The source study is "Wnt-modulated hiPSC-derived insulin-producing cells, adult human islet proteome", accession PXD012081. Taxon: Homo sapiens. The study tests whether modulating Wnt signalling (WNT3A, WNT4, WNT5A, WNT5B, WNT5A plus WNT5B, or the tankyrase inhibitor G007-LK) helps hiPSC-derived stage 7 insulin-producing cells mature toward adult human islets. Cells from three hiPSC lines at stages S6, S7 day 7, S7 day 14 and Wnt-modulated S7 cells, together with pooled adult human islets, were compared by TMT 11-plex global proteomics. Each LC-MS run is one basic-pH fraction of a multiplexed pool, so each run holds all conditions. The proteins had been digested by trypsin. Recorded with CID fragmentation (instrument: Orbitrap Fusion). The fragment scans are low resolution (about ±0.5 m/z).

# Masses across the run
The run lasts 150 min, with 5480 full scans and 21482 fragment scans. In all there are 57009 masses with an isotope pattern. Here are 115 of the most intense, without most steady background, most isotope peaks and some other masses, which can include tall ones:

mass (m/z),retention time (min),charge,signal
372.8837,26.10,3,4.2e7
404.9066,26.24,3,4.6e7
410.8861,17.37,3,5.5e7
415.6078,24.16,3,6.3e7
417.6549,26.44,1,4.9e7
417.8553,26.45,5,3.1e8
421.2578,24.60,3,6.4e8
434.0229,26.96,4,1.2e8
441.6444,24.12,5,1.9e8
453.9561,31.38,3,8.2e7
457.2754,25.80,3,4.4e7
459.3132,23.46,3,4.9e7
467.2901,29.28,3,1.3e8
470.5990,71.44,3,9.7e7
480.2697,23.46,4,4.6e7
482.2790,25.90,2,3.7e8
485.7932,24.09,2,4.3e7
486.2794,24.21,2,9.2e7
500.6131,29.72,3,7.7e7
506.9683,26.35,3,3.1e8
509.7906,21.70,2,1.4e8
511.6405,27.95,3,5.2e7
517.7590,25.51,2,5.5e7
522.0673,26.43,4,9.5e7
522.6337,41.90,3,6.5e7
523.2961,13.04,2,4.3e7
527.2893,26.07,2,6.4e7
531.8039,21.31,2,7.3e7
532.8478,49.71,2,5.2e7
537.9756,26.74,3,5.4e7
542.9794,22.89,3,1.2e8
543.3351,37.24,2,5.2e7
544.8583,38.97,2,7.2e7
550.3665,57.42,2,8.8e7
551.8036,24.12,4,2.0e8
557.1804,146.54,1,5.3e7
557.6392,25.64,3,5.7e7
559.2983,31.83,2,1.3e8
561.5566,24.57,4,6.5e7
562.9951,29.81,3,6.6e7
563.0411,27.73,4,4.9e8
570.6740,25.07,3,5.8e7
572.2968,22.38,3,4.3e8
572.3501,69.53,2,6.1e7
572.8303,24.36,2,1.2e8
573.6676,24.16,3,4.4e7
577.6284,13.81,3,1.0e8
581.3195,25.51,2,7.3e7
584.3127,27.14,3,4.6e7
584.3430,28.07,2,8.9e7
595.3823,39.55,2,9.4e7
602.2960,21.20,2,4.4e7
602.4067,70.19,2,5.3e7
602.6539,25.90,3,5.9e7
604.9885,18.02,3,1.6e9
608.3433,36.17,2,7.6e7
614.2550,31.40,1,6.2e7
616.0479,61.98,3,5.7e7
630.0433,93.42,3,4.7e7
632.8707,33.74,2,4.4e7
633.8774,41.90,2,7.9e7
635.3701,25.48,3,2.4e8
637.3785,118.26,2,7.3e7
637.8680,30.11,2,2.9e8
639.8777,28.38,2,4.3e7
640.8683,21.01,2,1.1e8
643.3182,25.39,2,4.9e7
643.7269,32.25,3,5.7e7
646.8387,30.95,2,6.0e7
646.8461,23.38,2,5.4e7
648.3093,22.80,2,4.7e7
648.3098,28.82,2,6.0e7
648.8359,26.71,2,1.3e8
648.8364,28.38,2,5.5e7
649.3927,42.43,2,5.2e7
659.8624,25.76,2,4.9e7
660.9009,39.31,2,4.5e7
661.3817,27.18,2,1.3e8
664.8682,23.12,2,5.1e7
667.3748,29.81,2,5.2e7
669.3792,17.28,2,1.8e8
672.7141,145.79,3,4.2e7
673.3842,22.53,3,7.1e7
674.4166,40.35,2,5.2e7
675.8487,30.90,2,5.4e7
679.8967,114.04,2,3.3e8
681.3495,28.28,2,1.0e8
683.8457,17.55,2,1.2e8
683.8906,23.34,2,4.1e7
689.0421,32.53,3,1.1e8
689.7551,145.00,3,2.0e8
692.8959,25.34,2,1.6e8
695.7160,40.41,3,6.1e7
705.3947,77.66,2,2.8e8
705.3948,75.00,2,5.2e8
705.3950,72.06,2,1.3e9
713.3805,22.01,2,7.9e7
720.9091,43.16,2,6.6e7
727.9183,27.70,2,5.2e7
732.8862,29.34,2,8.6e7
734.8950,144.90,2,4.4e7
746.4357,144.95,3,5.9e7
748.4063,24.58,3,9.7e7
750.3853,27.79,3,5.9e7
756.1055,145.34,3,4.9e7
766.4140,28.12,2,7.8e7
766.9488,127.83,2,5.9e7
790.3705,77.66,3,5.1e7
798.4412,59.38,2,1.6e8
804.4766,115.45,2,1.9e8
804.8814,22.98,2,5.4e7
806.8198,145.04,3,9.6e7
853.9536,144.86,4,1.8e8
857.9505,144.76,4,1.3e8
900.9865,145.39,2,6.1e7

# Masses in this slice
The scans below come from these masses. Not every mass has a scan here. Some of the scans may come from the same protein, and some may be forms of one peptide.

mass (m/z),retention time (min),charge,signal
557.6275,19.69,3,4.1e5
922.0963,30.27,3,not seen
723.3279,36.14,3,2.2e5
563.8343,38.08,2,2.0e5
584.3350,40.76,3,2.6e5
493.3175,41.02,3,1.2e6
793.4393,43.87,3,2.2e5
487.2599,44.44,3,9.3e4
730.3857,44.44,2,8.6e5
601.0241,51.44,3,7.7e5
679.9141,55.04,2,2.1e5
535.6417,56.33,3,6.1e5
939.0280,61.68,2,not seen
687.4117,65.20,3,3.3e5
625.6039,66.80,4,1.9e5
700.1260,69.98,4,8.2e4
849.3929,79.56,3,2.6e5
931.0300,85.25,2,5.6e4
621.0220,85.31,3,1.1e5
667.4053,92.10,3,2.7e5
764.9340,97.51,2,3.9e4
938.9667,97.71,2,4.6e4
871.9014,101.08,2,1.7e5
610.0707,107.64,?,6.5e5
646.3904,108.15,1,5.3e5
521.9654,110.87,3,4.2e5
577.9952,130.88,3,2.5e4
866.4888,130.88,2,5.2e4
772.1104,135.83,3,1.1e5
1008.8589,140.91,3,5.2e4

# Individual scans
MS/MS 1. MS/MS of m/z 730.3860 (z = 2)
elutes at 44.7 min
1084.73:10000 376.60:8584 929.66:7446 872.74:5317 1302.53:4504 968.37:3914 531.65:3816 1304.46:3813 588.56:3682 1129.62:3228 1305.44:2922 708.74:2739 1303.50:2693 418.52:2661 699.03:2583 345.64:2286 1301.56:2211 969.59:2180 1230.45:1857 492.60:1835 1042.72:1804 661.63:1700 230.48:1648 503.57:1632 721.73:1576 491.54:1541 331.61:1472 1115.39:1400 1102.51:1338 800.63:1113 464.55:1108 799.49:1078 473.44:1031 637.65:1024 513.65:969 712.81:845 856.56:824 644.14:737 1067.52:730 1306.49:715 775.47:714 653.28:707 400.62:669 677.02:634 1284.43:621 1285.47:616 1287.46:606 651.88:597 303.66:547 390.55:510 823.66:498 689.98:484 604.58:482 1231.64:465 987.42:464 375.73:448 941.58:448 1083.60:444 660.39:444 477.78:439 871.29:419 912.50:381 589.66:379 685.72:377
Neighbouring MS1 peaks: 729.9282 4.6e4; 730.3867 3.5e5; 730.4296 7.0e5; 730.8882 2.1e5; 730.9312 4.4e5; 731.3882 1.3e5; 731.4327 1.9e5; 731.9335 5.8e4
Putative IDs:
#1 [TMT6plex]-DFPAYC[Carbamidomethyl]TK[TMT6plex] (confident)
Annotated peaks: 345.64 is b1; 376.60 is y1; 464.55 is a2; 477.78 is y2; 492.60 is b2; 637.65 is y3; 721.73 is precursor-H2O²⁺; 800.63 is y4; 823.66 is b5; 1084.73 is b7

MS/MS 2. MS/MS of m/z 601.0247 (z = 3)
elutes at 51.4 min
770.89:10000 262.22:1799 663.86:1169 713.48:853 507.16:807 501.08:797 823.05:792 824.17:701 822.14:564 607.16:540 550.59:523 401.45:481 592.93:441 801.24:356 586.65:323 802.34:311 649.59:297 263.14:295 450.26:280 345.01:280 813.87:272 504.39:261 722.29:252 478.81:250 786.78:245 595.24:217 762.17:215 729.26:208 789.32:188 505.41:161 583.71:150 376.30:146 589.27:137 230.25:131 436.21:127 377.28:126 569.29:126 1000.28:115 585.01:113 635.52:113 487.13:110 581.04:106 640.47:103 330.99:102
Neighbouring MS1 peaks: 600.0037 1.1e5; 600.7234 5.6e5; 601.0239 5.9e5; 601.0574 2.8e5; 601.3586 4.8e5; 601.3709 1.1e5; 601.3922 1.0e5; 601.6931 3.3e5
Putative IDs:
#1 [TMT6plex]-DVK[TMT6plex]PSNILVN[Deamidated]SR (fairly confident)
#2 [TMT6plex]-DVK[TMT6plex]PSN[Deamidated]ILVNSR (doubtful)
Same sequence; the site is what is uncertain.
Annotated peaks, assuming the first: 262.22 is y2; 345.01 is b1; 663.86 is b8²⁺; 770.89 is b10²⁺; 801.24 is b3; 813.87 is b11²⁺

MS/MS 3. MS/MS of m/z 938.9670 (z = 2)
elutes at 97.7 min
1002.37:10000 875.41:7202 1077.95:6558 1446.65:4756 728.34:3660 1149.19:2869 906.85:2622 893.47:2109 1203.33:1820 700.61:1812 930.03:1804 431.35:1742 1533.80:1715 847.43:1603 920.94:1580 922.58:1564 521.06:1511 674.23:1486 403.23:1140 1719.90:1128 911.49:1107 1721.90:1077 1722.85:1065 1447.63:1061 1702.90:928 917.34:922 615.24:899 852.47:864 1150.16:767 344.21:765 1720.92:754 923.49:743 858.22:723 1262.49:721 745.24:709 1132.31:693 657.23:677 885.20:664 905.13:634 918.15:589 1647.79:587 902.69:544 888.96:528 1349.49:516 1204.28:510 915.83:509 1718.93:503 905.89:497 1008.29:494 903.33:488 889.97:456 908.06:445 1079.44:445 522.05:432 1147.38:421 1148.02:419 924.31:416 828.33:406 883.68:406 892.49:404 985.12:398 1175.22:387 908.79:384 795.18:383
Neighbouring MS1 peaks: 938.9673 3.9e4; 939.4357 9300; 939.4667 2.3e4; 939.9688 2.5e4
Putative IDs:
#1 [TMT6plex]-NSPSLFPC[Carbamidomethyl]APLC[Carbamidomethyl]ER (confident)
Annotated peaks: 344.21 is b1; 403.23 is a2; 431.35 is b2; 615.24 is b4; 657.23 is y5-NH3; 674.23 is y5; 728.34 is b5; 745.24 is y6; 847.43 is a6; 858.22 is b6-NH3; 875.41 is b6; 930.03 is precursor-H2O²⁺; 1002.37 is y8; 1149.19 is y9; 1150.16 is y9 M+1; 1203.33 is b9; 1204.28 is b9 M+1; 1262.49 is y10; 1349.49 is y11; 1446.65 is y12; 1447.63 is y12 M+1; 1533.80 is y13; 1702.90 is b13

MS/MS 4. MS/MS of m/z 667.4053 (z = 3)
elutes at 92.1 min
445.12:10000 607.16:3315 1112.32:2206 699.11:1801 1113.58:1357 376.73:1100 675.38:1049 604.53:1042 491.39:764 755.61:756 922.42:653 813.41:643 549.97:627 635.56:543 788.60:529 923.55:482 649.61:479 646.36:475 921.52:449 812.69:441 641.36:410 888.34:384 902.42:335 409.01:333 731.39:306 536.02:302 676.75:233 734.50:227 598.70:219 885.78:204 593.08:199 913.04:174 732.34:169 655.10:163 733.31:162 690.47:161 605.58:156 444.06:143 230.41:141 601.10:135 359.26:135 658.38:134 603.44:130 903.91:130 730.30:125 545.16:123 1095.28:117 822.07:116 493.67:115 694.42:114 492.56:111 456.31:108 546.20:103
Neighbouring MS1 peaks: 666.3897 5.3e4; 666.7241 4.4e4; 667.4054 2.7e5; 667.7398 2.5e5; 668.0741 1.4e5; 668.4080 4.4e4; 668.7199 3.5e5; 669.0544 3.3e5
Putative IDs:
#1 [TMT6plex]-EK[TMT6plex]GDPLNIAIDK[TMT6plex] (confident)
Annotated peaks: 445.12 is b4²⁺; 491.39 is y2; 492.56 is y2 M+1; 549.97 is b6²⁺; 604.53 is y3; 605.58 is y3 M+1; 607.16 is b7²⁺; 675.38 is y4; 699.11 is b9²⁺; 788.60 is y5; 902.42 is y6

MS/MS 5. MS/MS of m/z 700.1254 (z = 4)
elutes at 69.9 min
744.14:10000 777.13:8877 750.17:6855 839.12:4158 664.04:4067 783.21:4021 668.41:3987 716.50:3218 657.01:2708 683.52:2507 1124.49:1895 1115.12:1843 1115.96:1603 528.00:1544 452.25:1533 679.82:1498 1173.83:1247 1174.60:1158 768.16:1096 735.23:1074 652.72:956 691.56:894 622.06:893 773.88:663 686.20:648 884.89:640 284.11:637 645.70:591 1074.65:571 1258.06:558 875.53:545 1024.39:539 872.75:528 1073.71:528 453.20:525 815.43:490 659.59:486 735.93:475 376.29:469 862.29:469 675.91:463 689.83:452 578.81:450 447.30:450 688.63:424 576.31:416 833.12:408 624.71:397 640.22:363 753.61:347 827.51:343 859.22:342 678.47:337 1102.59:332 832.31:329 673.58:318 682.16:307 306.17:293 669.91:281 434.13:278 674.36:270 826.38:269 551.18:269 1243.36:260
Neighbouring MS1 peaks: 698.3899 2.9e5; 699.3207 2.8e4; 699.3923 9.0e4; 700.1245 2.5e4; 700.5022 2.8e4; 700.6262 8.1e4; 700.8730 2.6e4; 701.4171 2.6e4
Putative IDs:
#1 [TMT6plex]-DRPQNVDISRPPEEALVTVPAHQ (confident)
Annotated peaks: 284.11 is y2; 376.29 is y7²⁺; 452.25 is y4; 453.20 is y4 M+1; 528.00 is b7²⁺; 551.18 is y5; 622.06 is b14³⁺; 691.56 is y19³⁺; 716.50 is b17³⁺; 750.17 is b18³⁺; 783.21 is b19³⁺; 839.12 is b21³⁺; 872.75 is y16²⁺; 1073.71 is b17²⁺; 1115.12 is b18-H2O²⁺; 1124.49 is b18²⁺; 1173.83 is b19²⁺

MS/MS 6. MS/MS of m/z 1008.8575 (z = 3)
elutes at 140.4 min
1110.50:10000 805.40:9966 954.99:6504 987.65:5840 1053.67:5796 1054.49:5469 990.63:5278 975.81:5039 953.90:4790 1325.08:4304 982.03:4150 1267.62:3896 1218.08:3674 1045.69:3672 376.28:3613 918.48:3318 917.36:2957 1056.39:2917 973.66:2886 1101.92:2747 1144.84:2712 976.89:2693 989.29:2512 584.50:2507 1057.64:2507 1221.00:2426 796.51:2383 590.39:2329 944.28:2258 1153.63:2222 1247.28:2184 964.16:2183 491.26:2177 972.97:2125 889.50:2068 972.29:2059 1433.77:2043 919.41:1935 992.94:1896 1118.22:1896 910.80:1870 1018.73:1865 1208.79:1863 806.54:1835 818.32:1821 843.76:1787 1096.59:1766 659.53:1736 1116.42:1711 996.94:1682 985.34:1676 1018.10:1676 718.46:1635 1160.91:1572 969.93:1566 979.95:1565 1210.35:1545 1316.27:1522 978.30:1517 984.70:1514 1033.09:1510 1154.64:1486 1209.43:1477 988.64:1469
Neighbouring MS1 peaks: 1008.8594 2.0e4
Putative IDs:
#1 [TMT6plex]-LIQPHVQASNNC[Carbamidomethyl]WEEAISQVDK[TMT6plex] (confident)
Annotated peaks: 376.28 is y1; 491.26 is y2; 584.50 is b3; 590.39 is y3; 659.53 is b10²⁺; 718.46 is y4; 796.51 is b12²⁺; 805.40 is y5; 806.54 is y5 M+1; 818.32 is b5; 889.50 is b13²⁺ or a6; 917.36 is b6; 918.48 is y6; 919.41 is y6 M+1; 953.90 is b14²⁺; 954.99 is y14²⁺; 989.29 is y7; 990.63 is y15²⁺; 1018.73 is b15²⁺; 1110.50 is b17²⁺; 1218.08 is b19²⁺; 1221.00 is y19²⁺; 1267.62 is b20²⁺; 1316.27 is b21-H2O²⁺; 1325.08 is b21²⁺; 1433.77 is y10

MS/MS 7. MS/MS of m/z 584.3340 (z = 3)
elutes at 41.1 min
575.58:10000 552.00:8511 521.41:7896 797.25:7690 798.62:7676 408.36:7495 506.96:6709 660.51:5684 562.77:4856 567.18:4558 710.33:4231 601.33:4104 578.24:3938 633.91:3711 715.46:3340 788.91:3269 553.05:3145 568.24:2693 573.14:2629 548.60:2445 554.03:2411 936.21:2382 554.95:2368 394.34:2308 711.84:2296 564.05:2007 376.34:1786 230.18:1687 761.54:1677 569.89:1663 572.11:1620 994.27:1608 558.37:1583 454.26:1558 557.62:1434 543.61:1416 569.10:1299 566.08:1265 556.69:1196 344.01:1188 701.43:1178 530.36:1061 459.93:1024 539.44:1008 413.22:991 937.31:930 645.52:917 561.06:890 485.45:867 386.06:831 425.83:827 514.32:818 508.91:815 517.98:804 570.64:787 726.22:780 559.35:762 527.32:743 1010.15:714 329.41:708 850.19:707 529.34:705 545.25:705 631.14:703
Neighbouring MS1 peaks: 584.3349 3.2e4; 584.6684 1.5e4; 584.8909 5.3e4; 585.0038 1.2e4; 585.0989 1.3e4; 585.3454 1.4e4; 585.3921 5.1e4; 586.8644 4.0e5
Putative IDs:
#1 [TMT6plex]-VK[TMT6plex]EPEPQYFR (confident)
Annotated peaks: 329.41 is b1; 344.01 is b2²⁺; 408.36 is b3²⁺; 485.45 is y3; 521.41 is b5²⁺; 561.06 is b6-H2O²⁺; 569.89 is b6²⁺; 578.24 is precursor-H2O³⁺; 633.91 is b7²⁺; 710.33 is y5; 711.84 is y9²⁺; 715.46 is b8²⁺; 788.91 is b9²⁺

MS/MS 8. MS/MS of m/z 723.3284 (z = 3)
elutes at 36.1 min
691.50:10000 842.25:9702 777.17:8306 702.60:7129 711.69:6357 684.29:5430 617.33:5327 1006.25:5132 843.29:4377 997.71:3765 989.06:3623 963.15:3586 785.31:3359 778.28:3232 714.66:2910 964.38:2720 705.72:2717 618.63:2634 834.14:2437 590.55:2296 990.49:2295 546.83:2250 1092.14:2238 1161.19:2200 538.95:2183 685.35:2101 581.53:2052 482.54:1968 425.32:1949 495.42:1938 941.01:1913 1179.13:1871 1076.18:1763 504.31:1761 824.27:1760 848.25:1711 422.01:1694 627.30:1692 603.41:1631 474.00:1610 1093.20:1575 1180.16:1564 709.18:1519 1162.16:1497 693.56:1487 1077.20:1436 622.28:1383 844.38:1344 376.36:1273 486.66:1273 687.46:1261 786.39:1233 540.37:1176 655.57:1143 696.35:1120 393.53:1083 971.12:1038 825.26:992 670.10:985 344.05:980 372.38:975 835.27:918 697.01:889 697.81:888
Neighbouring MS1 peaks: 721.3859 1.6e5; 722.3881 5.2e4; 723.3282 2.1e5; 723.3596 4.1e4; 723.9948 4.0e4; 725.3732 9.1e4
Putative IDs:
#1 [TMT6plex]-C[Carbamidomethyl]NLC[Carbamidomethyl]GEESFGTGSDHLR (confident)
Annotated peaks: 422.01 is y8²⁺; 495.42 is y9²⁺; 538.95 is y10²⁺; 603.41 is y11²⁺; 617.33 is b3; 627.30 is y5; 684.29 is y6; 685.35 is y6 M+1; 696.35 is y13²⁺; 777.17 is b4; 778.28 is b4 M+1; 785.31 is y7; 786.39 is y7 M+1; 834.14 is b5; 835.27 is b5 M+1; 842.25 is y8; 843.29 is y8 M+1; 941.01 is b15²⁺; 963.15 is b6; 997.71 is b16²⁺; 1076.18 is y10; 1077.20 is y10 M+1; 1092.14 is b7; 1093.20 is b7 M+1

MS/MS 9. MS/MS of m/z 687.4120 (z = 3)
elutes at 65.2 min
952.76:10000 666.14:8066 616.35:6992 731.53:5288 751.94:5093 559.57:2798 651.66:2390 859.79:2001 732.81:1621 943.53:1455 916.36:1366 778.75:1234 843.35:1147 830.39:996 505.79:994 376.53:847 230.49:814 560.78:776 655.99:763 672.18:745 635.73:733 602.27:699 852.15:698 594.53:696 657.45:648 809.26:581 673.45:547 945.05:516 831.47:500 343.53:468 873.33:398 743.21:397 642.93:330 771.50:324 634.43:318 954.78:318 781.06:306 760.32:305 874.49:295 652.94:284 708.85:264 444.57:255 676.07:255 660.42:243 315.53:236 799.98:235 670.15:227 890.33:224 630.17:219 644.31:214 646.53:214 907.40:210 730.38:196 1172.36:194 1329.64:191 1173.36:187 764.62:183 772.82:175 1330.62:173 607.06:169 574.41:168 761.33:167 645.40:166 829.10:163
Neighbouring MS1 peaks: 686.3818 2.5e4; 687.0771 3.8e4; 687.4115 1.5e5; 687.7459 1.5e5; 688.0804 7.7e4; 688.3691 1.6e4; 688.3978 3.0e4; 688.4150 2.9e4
Putative IDs:
#1 [TMT6plex]-LTDSNLK[TMT6plex]VPEEK[TMT6plex] (confident)
Annotated peaks: 315.53 is a1; 343.53 is b1; 376.53 is y1; 444.57 is b2; 505.79 is y2; 559.57 is b3; 594.53 is y6²⁺; 616.35 is b7²⁺; 634.43 is y3; 646.53 is b4; 731.53 is y4; 751.94 is y9²⁺; 778.75 is b10²⁺; 809.26 is y10²⁺; 830.39 is y5; 831.47 is y5 M+1; 843.35 is b11²⁺; 859.79 is y11²⁺

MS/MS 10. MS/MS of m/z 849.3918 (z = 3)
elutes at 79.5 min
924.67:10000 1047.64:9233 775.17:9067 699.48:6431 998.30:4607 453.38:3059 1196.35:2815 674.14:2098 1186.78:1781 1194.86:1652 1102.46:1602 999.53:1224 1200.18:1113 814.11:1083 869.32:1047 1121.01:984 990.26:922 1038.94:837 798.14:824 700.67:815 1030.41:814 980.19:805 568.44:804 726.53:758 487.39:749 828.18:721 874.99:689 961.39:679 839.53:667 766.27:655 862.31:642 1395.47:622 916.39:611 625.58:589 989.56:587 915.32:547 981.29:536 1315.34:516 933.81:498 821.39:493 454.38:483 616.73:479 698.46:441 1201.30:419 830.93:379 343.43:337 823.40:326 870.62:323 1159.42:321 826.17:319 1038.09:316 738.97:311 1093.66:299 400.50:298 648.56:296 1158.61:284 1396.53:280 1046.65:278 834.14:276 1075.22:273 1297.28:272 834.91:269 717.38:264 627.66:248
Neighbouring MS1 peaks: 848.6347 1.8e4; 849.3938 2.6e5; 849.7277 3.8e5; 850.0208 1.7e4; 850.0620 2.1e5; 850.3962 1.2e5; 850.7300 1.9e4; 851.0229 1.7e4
Putative IDs:
#1 [TMT6plex]-LGSPDYVNRDSDEATEDFMR (confident)
Annotated peaks: 343.43 is b1; 453.38 is y3; 454.38 is y3 M+1; 487.39 is b3; 568.44 is y4; 674.14 is b10²⁺; 699.48 is b5; 700.67 is b5 M+1; 717.38 is b11²⁺; 775.17 is b12²⁺; 798.14 is y6; 839.53 is b13²⁺; 869.32 is y7; 874.99 is b14²⁺; 924.67 is y15²⁺; 961.39 is b7; 990.26 is b16²⁺; 998.30 is y8; 1030.41 is y17²⁺; 1038.94 is b17-NH3²⁺ or b17-H2O²⁺; 1047.64 is b17²⁺; 1102.46 is y19²⁺; 1121.01 is b18²⁺; 1186.78 is b19²⁺

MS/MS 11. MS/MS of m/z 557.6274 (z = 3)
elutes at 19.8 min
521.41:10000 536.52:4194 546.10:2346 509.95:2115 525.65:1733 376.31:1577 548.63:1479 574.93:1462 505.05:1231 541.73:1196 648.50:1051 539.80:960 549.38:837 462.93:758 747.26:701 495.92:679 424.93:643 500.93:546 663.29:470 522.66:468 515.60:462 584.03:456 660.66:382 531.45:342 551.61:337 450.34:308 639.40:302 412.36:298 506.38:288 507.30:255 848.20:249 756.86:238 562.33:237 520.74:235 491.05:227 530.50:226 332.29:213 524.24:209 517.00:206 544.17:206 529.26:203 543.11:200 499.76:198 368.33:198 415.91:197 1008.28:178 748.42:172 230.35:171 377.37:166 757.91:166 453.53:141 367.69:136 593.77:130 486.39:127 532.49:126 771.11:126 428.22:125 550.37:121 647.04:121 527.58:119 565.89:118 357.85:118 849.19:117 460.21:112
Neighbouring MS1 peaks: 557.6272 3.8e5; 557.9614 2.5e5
Putative IDs:
#1 [TMT6plex]-ESTTVTC[Carbamidomethyl]TGEK[TMT6plex] (fairly confident)
Annotated peaks: 332.29 is y4²⁺; 376.31 is y1; 377.37 is y1 M+1; 412.36 is y5²⁺; 424.93 is b6²⁺; 462.93 is y6²⁺; 505.05 is y2 or b7²⁺; 529.26 is b3-H2O; 544.17 is y3-H2O; 546.10 is b8-H2O²⁺; 562.33 is y3; 574.93 is b9-H2O²⁺; 639.40 is b10-H2O²⁺; 648.50 is b10²⁺ or b4; 663.29 is y4; 747.26 is b5; 748.42 is b5 M+1; 848.20 is b6; 849.19 is b6 M+1

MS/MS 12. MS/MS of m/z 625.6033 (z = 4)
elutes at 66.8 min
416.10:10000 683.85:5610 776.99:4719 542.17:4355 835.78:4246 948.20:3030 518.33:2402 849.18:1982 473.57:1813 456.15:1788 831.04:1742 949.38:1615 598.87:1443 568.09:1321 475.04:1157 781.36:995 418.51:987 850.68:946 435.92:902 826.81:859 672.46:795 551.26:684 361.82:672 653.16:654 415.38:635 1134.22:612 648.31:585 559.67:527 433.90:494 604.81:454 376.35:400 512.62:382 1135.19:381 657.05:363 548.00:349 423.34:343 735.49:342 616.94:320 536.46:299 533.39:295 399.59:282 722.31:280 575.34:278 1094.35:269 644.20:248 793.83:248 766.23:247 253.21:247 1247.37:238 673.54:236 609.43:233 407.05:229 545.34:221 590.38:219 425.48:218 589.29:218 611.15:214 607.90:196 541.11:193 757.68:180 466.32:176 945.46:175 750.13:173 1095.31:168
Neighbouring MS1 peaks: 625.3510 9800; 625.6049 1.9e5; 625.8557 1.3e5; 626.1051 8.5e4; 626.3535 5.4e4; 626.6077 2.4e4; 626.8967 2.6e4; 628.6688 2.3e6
Putative IDs:
#1 [TMT6plex]-STDDSNVWIGLHDPK[TMT6plex]K[TMT6plex] (confident)
Annotated peaks: 376.35 is y1; 416.10 is y3²⁺; 418.51 is b2; 456.15 is y8³⁺; 473.57 is y4²⁺; 475.04 is b7²⁺; 518.33 is y9³⁺; 533.39 is b3; 542.17 is y5²⁺; 568.09 is b8²⁺; 598.87 is y6²⁺; 648.31 is b4; 683.85 is y8²⁺; 735.49 is b5; 835.78 is b13²⁺; 849.18 is b6; 948.20 is b7; 949.38 is b7 M+1

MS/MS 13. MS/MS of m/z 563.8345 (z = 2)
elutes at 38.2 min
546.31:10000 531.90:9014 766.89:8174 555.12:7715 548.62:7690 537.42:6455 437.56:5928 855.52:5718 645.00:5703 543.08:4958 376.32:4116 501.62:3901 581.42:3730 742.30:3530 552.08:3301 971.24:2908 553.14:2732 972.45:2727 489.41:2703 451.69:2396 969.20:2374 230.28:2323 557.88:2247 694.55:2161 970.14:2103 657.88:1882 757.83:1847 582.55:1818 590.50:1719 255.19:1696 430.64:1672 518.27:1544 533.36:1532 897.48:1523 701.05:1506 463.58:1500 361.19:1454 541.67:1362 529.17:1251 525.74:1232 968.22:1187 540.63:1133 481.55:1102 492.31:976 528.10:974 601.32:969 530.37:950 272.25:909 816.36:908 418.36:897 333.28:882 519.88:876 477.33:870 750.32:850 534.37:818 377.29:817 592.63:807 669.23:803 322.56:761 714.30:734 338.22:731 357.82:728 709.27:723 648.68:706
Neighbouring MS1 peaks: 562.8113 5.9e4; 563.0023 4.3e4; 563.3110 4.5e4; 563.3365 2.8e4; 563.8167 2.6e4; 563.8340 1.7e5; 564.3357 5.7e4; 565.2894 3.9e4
Putative IDs:
#1 [TMT6plex]-MGQPVLPR (confident)
Annotated peaks: 255.19 is y2-NH3; 272.25 is y2; 333.28 is a1; 361.19 is b1; 418.36 is b2; 518.27 is a3; 546.31 is b3; 555.12 is precursor-H2O²⁺; 581.42 is y5; 582.55 is y5 M+1; 714.30 is a5; 742.30 is b5; 855.52 is b6

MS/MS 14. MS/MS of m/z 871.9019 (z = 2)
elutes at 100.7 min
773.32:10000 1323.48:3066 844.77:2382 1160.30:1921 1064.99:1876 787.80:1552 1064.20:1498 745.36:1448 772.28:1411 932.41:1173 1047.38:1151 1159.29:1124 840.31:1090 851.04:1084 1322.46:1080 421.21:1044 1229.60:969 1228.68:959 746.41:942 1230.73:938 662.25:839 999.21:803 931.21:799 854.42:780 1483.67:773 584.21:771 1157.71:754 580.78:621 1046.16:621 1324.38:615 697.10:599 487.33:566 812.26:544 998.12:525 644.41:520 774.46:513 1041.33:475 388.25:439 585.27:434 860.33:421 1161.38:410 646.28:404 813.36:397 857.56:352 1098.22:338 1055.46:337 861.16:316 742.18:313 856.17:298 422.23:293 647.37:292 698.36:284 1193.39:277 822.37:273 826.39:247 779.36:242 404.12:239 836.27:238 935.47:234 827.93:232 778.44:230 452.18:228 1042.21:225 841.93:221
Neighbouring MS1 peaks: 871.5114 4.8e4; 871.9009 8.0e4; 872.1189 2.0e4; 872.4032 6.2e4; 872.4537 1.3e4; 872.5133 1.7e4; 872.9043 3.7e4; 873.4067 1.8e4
Putative IDs:
#1 [TMT6plex]-ETWVDADLYC[Carbamidomethyl]QN (leaning)
Annotated peaks: 421.21 is y3; 422.23 is y3 M+1; 584.21 is y4; 646.28 is b3; 697.10 is y5; 745.36 is b4; 812.26 is y6; 860.33 is b5; 931.21 is b6; 998.12 is y8; 1046.16 is b7; 1159.29 is b8; 1322.46 is b9

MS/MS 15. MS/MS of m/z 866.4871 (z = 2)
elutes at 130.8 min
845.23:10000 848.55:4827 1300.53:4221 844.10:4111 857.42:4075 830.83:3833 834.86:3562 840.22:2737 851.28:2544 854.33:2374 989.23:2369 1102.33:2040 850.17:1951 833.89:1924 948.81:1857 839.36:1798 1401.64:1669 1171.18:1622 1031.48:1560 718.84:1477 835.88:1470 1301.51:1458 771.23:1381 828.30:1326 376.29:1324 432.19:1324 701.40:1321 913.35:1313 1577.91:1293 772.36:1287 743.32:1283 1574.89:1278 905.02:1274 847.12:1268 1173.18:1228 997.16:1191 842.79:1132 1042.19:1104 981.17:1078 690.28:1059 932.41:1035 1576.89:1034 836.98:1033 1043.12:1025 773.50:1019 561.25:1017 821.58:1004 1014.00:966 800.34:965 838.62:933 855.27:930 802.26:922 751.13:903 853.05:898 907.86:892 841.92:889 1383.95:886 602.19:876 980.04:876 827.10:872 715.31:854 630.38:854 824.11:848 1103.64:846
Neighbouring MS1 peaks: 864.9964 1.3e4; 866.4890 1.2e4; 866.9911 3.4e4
Putative IDs:
#1 [TMT6plex]-TTPTLGLEEVLSSR (confident)
Annotated peaks: 432.19 is b2; 561.25 is y5; 602.19 is a4 or y11²⁺; 690.28 is y6; 701.40 is y13²⁺; 715.31 is a5; 743.32 is b5; 800.34 is b6; 857.42 is precursor-H2O²⁺; 913.35 is b7; 932.41 is y8; 989.23 is y9; 1042.19 is b8; 1102.33 is y10; 1300.53 is y12; 1301.51 is y12 M+1; 1401.64 is y13

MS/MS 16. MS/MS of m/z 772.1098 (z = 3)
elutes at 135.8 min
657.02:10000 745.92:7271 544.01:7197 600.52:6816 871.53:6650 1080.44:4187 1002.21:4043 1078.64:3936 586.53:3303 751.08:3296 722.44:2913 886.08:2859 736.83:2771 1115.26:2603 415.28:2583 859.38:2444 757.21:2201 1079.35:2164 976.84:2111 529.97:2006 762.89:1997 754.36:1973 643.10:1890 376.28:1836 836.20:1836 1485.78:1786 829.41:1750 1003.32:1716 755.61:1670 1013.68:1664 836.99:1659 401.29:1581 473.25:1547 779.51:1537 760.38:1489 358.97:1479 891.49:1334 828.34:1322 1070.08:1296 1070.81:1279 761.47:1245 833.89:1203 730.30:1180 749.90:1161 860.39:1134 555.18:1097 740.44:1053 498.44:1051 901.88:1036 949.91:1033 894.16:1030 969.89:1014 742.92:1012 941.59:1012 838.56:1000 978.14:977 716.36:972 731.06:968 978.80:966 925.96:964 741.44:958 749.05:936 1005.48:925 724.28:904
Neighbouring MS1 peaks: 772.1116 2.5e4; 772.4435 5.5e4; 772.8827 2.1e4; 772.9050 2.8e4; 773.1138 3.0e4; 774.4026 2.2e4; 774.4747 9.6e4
Putative IDs:
#1 [TMT6plex]-EK[TMT6plex]LPC[Carbamidomethyl]ILMNNVQQLR (confident)
Annotated peaks: 358.97 is b1; 415.28 is b3²⁺; 544.01 is y4; 600.52 is b6²⁺; 643.10 is y5; 657.02 is b7²⁺; 716.36 is b2; 722.44 is b8²⁺; 757.21 is y6; 779.51 is b9²⁺; 829.41 is b3; 836.20 is b10²⁺; 886.08 is b11²⁺; 949.91 is b12²⁺; 978.80 is y14²⁺; 1002.21 is y8; 1003.32 is y8 M+1; 1013.68 is b13²⁺; 1070.81 is b14²⁺; 1115.26 is y9

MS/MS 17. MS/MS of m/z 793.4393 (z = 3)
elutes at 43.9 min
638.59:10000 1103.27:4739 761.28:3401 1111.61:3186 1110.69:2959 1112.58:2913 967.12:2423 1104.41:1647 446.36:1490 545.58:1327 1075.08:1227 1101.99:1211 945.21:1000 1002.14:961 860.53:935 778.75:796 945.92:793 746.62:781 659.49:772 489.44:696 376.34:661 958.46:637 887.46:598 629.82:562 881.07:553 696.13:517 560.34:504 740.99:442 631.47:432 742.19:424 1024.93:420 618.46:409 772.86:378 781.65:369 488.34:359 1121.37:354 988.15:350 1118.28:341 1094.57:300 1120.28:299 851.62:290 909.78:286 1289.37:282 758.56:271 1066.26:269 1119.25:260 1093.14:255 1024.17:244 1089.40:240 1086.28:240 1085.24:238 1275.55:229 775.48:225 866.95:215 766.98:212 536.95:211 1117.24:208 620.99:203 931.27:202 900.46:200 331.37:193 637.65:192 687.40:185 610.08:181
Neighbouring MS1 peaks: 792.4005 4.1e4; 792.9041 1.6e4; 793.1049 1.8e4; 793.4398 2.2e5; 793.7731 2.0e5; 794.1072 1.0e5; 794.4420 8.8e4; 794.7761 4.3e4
Putative IDs:
#1 [TMT6plex]-TDNVEVTDGENK[TMT6plex]EIK[TMT6plex] (confident)
Annotated peaks: 331.37 is b1; 376.34 is y1; 446.36 is b2; 489.44 is y2; 545.58 is y5²⁺; 560.34 is b3; 618.46 is y3; 638.59 is y7²⁺; 659.49 is b4; 696.13 is y8²⁺; 746.62 is y9²⁺; 860.53 is y11²⁺; 881.07 is b12²⁺; 887.46 is b6; 967.12 is y13²⁺; 1002.14 is b14²⁺

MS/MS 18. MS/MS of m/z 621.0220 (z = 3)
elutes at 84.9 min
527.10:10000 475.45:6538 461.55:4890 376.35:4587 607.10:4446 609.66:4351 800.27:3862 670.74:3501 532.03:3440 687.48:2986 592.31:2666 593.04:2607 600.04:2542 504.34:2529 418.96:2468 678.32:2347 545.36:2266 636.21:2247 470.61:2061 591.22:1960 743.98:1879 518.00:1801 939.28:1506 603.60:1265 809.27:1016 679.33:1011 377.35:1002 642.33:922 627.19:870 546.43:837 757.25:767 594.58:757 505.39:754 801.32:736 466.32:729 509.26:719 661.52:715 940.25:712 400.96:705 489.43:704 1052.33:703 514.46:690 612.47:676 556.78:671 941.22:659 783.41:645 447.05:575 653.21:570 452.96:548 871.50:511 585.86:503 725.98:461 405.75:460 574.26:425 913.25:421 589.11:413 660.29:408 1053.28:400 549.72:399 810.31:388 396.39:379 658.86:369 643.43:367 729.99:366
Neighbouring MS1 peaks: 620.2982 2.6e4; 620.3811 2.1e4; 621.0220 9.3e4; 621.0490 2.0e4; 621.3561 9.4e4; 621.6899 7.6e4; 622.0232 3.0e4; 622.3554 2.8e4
Putative IDs:
#1 [TMT6plex]-ESVPPSIIMSSQK[TMT6plex] (confident)
Annotated peaks: 376.35 is y1; 377.35 is y1 M+1; 461.55 is y6²⁺; 470.61 is b7²⁺; 504.34 is y2; 505.39 is y2 M+1; 518.00 is b8-H2O²⁺ or y7²⁺; 527.10 is b8²⁺; 545.36 is b3; 546.43 is b3 M+1; 574.26 is y3-NH3; 591.22 is y3; 592.31 is b9²⁺; 636.21 is b10²⁺; 642.33 is b4; 643.43 is b4 M+1; 658.86 is y10²⁺; 660.29 is y4-H2O; 678.32 is y4; 809.27 is y5; 810.31 is y5 M+1; 939.28 is b7; 940.25 is b7 M+1

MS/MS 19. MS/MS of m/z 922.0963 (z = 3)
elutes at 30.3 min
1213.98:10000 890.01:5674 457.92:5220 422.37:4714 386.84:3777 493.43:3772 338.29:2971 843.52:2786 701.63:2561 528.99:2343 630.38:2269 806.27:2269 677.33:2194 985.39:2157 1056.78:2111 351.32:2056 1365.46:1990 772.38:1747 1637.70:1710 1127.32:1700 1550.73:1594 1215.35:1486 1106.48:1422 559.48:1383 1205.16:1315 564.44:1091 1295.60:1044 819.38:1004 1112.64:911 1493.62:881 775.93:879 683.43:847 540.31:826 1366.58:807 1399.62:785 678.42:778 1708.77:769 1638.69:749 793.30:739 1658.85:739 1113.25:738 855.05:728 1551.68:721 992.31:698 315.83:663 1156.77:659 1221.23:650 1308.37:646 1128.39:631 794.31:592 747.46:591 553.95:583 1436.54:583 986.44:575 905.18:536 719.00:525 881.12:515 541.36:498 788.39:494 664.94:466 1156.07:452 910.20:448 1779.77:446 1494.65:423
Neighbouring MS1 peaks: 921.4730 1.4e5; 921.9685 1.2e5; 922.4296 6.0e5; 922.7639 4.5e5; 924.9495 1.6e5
Putative IDs:
#1 [TMT6plex]-GGGSAAAAAAAAASGGAGSDNSVEHSDYR (confident)
Annotated peaks: 338.29 is y2; 351.32 is b7²⁺; 386.84 is b8²⁺; 422.37 is b9²⁺; 457.92 is b10²⁺; 493.43 is b11²⁺; 528.99 is b12²⁺; 540.31 is y4; 553.95 is y9²⁺; 559.48 is b5; 564.44 is b13²⁺ or y17-H2O³⁺; 630.38 is b6; 677.33 is y5; 678.42 is y5 M+1; 683.43 is b7-H2O or y12²⁺; 701.63 is b7; 719.00 is y13²⁺; 747.46 is y14²⁺; 772.38 is b8 or b19²⁺; 775.93 is y15²⁺; 788.39 is y6-H2O; 806.27 is y6; 819.38 is y16²⁺; 843.52 is b9; 855.05 is y17²⁺; 890.01 is y18²⁺; 985.39 is b11; 986.44 is b11 M+1; 992.31 is y8; 1056.78 is b12; 1106.48 is y9; 1113.25 is b25²⁺; 1156.77 is b26²⁺; 1205.16 is b27-H2O²⁺; 1213.98 is b27²⁺; 1295.60 is b28²⁺; 1365.46 is y12; 1366.58 is y12 M+1; 1399.62 is b17; 1436.54 is y13; 1493.62 is y14; 1494.65 is y14 M+1; 1550.73 is y15; 1551.68 is y15 M+1; 1637.70 is y16; 1638.69 is y16 M+1; 1658.85 is b20; 1708.77 is y17; 1779.77 is y18

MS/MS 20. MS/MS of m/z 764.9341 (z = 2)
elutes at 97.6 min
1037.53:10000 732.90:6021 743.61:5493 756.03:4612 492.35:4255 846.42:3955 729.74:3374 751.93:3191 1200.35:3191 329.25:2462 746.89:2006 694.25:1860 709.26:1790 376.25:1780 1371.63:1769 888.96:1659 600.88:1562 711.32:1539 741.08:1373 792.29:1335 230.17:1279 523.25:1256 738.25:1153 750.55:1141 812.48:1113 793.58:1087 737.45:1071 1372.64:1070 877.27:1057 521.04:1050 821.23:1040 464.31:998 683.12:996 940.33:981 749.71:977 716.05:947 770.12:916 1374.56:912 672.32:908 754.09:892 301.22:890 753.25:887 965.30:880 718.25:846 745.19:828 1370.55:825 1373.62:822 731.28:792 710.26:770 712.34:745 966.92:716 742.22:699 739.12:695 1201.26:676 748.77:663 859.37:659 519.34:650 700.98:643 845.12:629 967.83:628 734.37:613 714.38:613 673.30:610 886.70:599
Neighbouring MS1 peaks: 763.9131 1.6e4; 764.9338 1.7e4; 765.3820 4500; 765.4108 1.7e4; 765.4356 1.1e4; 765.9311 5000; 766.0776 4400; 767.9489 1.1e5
Putative IDs:
#1 [TMT6plex]-VYPGLSC[Carbamidomethyl]FK[TMT6plex] (confident)
Annotated peaks: 301.22 is a1; 329.25 is b1; 376.25 is y1; 464.31 is a2; 492.35 is b2; 519.34 is y7²⁺; 523.25 is y2; 600.88 is y8²⁺; 756.03 is precursor-H2O²⁺; 846.42 is b6; 940.33 is y6; 1037.53 is y7

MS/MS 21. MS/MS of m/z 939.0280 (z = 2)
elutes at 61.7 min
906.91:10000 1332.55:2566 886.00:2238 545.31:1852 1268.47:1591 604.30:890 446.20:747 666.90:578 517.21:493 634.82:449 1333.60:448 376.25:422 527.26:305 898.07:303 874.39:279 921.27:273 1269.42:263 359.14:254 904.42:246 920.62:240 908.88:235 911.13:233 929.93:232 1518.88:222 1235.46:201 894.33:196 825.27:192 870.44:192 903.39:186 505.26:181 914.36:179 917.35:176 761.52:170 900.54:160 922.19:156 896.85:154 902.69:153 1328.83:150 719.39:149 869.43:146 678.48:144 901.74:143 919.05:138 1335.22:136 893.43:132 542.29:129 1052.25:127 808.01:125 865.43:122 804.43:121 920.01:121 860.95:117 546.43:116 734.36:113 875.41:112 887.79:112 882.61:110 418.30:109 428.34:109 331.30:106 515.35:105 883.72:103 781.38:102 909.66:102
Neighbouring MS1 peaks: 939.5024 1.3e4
Relative to scan 18, the neutral mass is about 16.00 Da heavier. Shared peaks include scan 18's b3 and y1. Moved by the same mass, divided by the ion's charge: that scan's y10²⁺ to 666.90.
Putative IDs:
#1 [TMT6plex]-ESVPPSIIM[Oxidation]SSQK[TMT6plex] (confident)
Annotated peaks: 359.14 is b1; 376.25 is y1; 446.20 is b2; 517.21 is a3; 527.26 is b3-H2O; 545.31 is b3; 546.43 is b3 M+1; 666.90 is y10²⁺; 920.62 is y6-H2O; 929.93 is precursor-H2O²⁺; 1268.47 is b10-H2O; 1269.42 is b10-H2O M+1; 1332.55 is y10; 1333.60 is y10 M+1; 1518.88 is y12

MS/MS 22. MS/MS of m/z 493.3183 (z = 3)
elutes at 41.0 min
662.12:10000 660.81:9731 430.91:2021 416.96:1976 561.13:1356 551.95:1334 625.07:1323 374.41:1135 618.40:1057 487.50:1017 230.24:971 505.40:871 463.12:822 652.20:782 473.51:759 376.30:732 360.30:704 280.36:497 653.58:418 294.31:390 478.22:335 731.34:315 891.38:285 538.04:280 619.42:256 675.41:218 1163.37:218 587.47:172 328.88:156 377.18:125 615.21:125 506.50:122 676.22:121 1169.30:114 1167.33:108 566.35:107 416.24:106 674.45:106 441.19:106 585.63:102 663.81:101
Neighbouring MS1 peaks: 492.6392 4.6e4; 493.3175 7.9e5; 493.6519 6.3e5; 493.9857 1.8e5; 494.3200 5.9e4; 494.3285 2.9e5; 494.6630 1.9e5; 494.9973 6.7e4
Putative IDs:
#1 [TMT6plex]-K[TMT6plex]SGRSAGK[TMT6plex] (tentative)
#2 [TMT6plex]-K[TMT6plex]SGSRQK[TMT6plex] (doubtful)
More than one sequence is compatible with the scan.
Annotated peaks, assuming the first: 294.31 is b1²⁺; 374.41 is y5²⁺; 376.30 is y1; 377.18 is y1 M+1; 551.95 is b7²⁺; 731.34 is b3; 891.38 is y7

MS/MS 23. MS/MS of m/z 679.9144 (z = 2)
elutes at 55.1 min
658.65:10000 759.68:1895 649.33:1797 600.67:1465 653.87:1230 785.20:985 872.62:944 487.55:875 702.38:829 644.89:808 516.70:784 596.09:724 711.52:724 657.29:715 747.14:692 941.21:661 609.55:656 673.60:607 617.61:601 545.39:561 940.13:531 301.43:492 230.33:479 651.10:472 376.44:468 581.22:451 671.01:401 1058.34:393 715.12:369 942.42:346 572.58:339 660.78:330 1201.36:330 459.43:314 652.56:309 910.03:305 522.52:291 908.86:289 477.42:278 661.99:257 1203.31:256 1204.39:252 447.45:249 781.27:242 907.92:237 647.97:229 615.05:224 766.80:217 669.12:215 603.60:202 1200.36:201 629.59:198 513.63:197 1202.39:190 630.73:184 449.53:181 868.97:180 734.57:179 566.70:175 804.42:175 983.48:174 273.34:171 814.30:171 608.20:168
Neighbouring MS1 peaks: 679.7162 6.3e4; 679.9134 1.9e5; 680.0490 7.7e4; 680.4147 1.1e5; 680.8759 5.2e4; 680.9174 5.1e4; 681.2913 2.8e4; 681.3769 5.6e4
Putative IDs:
#1 [TMT6plex]-AWLGPGTAK[TMT6plex] (confident)
Annotated peaks: 273.34 is a1; 301.43 is b1; 376.44 is y1; 447.45 is y2; 459.43 is a2; 487.55 is b2; 572.58 is a3; 600.67 is b3; 702.38 is y5; 759.68 is y6; 872.62 is y7

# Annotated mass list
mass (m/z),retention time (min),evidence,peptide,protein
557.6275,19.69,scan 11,[TMT6plex]-ESTTVTC[Carbamidomethyl]TGEK[TMT6plex],PHF3
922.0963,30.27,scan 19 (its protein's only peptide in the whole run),[TMT6plex]-GGGSAAAAAAAAASGGAGSDNSVEHSDYR,PBX1 (rests on one peptide)
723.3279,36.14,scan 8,[TMT6plex]-C[Carbamidomethyl]NLC[Carbamidomethyl]GEESFGTGSDHLR,PGM5
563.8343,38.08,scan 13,[TMT6plex]-MGQPVLPR,PHF3
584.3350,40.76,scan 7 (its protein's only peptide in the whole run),[TMT6plex]-VK[TMT6plex]EPEPQYFR,KMT2D (rests on one peptide)
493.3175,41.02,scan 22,[TMT6plex]-K[TMT6plex]SGRSAGK[TMT6plex] (only a guess),-
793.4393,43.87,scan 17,[TMT6plex]-TDNVEVTDGENK[TMT6plex]EIK[TMT6plex],PHF3
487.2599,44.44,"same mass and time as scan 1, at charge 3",[TMT6plex]-DFPAYC[Carbamidomethyl]TK[TMT6plex],UNC13B
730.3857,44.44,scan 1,[TMT6plex]-DFPAYC[Carbamidomethyl]TK[TMT6plex],UNC13B
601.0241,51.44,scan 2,[TMT6plex]-DVK[TMT6plex]PSNILVN[Deamidated]SR (site uncertain),MAP2K2 (or a close relative)
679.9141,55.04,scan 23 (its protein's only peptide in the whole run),[TMT6plex]-AWLGPGTAK[TMT6plex],CCDC71 (rests on one peptide)
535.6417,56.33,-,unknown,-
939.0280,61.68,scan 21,[TMT6plex]-ESVPPSIIM[Oxidation]SSQK[TMT6plex],NDUFA7
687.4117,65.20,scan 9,[TMT6plex]-LTDSNLK[TMT6plex]VPEEK[TMT6plex],PHF3
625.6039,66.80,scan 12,[TMT6plex]-STDDSNVWIGLHDPK[TMT6plex]K[TMT6plex],REG1B
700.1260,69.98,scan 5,[TMT6plex]-DRPQNVDISRPPEEALVTVPAHQ,PFKFB4
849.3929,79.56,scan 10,[TMT6plex]-LGSPDYVNRDSDEATEDFMR,PFKFB4
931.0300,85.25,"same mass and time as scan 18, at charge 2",[TMT6plex]-ESVPPSIIMSSQK[TMT6plex],NDUFA7
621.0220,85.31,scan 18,[TMT6plex]-ESVPPSIIMSSQK[TMT6plex],NDUFA7
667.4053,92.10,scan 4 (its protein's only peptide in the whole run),[TMT6plex]-EK[TMT6plex]GDPLNIAIDK[TMT6plex],CTNNA2 (rests on one peptide)
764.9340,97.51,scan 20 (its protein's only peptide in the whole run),[TMT6plex]-VYPGLSC[Carbamidomethyl]FK[TMT6plex],KAT2A (or a close relative) (rests on one peptide)
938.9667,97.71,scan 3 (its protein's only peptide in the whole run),[TMT6plex]-NSPSLFPC[Carbamidomethyl]APLC[Carbamidomethyl]ER,ERRFI1 (rests on one peptide)
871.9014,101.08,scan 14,[TMT6plex]-ETWVDADLYC[Carbamidomethyl]QN (uncertain),"REG1B (or a close relative), if the peptide is right"
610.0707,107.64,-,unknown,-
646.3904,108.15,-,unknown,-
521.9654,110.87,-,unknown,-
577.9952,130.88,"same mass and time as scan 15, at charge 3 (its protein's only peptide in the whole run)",[TMT6plex]-TTPTLGLEEVLSSR,KLF4 (rests on one peptide)
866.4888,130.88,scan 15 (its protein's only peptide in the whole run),[TMT6plex]-TTPTLGLEEVLSSR,KLF4 (rests on one peptide)
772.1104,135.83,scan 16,[TMT6plex]-EK[TMT6plex]LPC[Carbamidomethyl]ILMNNVQQLR,UNC13B
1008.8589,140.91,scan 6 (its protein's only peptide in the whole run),[TMT6plex]-LIQPHVQASNNC[Carbamidomethyl]WEEAISQVDK[TMT6plex],VEZT (rests on one peptide)

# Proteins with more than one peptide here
- Scans 1 and 16: 2 peptides of Protein unc-13 homolog B (UNC13B, O14795). These scans cover residues 1159-1181 of its 1591 residues.
- Scans 5 and 10: 2 peptides of 6-phosphofructo-2-kinase/fructose-2,6-bisphosphatase 4 (PFKFB4, Q16877). These scans cover residues 174-193 and 447-469 of its 469 residues.
- Scans 9, 11, 13 and 17: 4 peptides of PHD finger protein 3 (PHF3, Q92576). These scans cover residues 859-866, 879-889, 943-954 and 1510-1524 of its 2039 residues.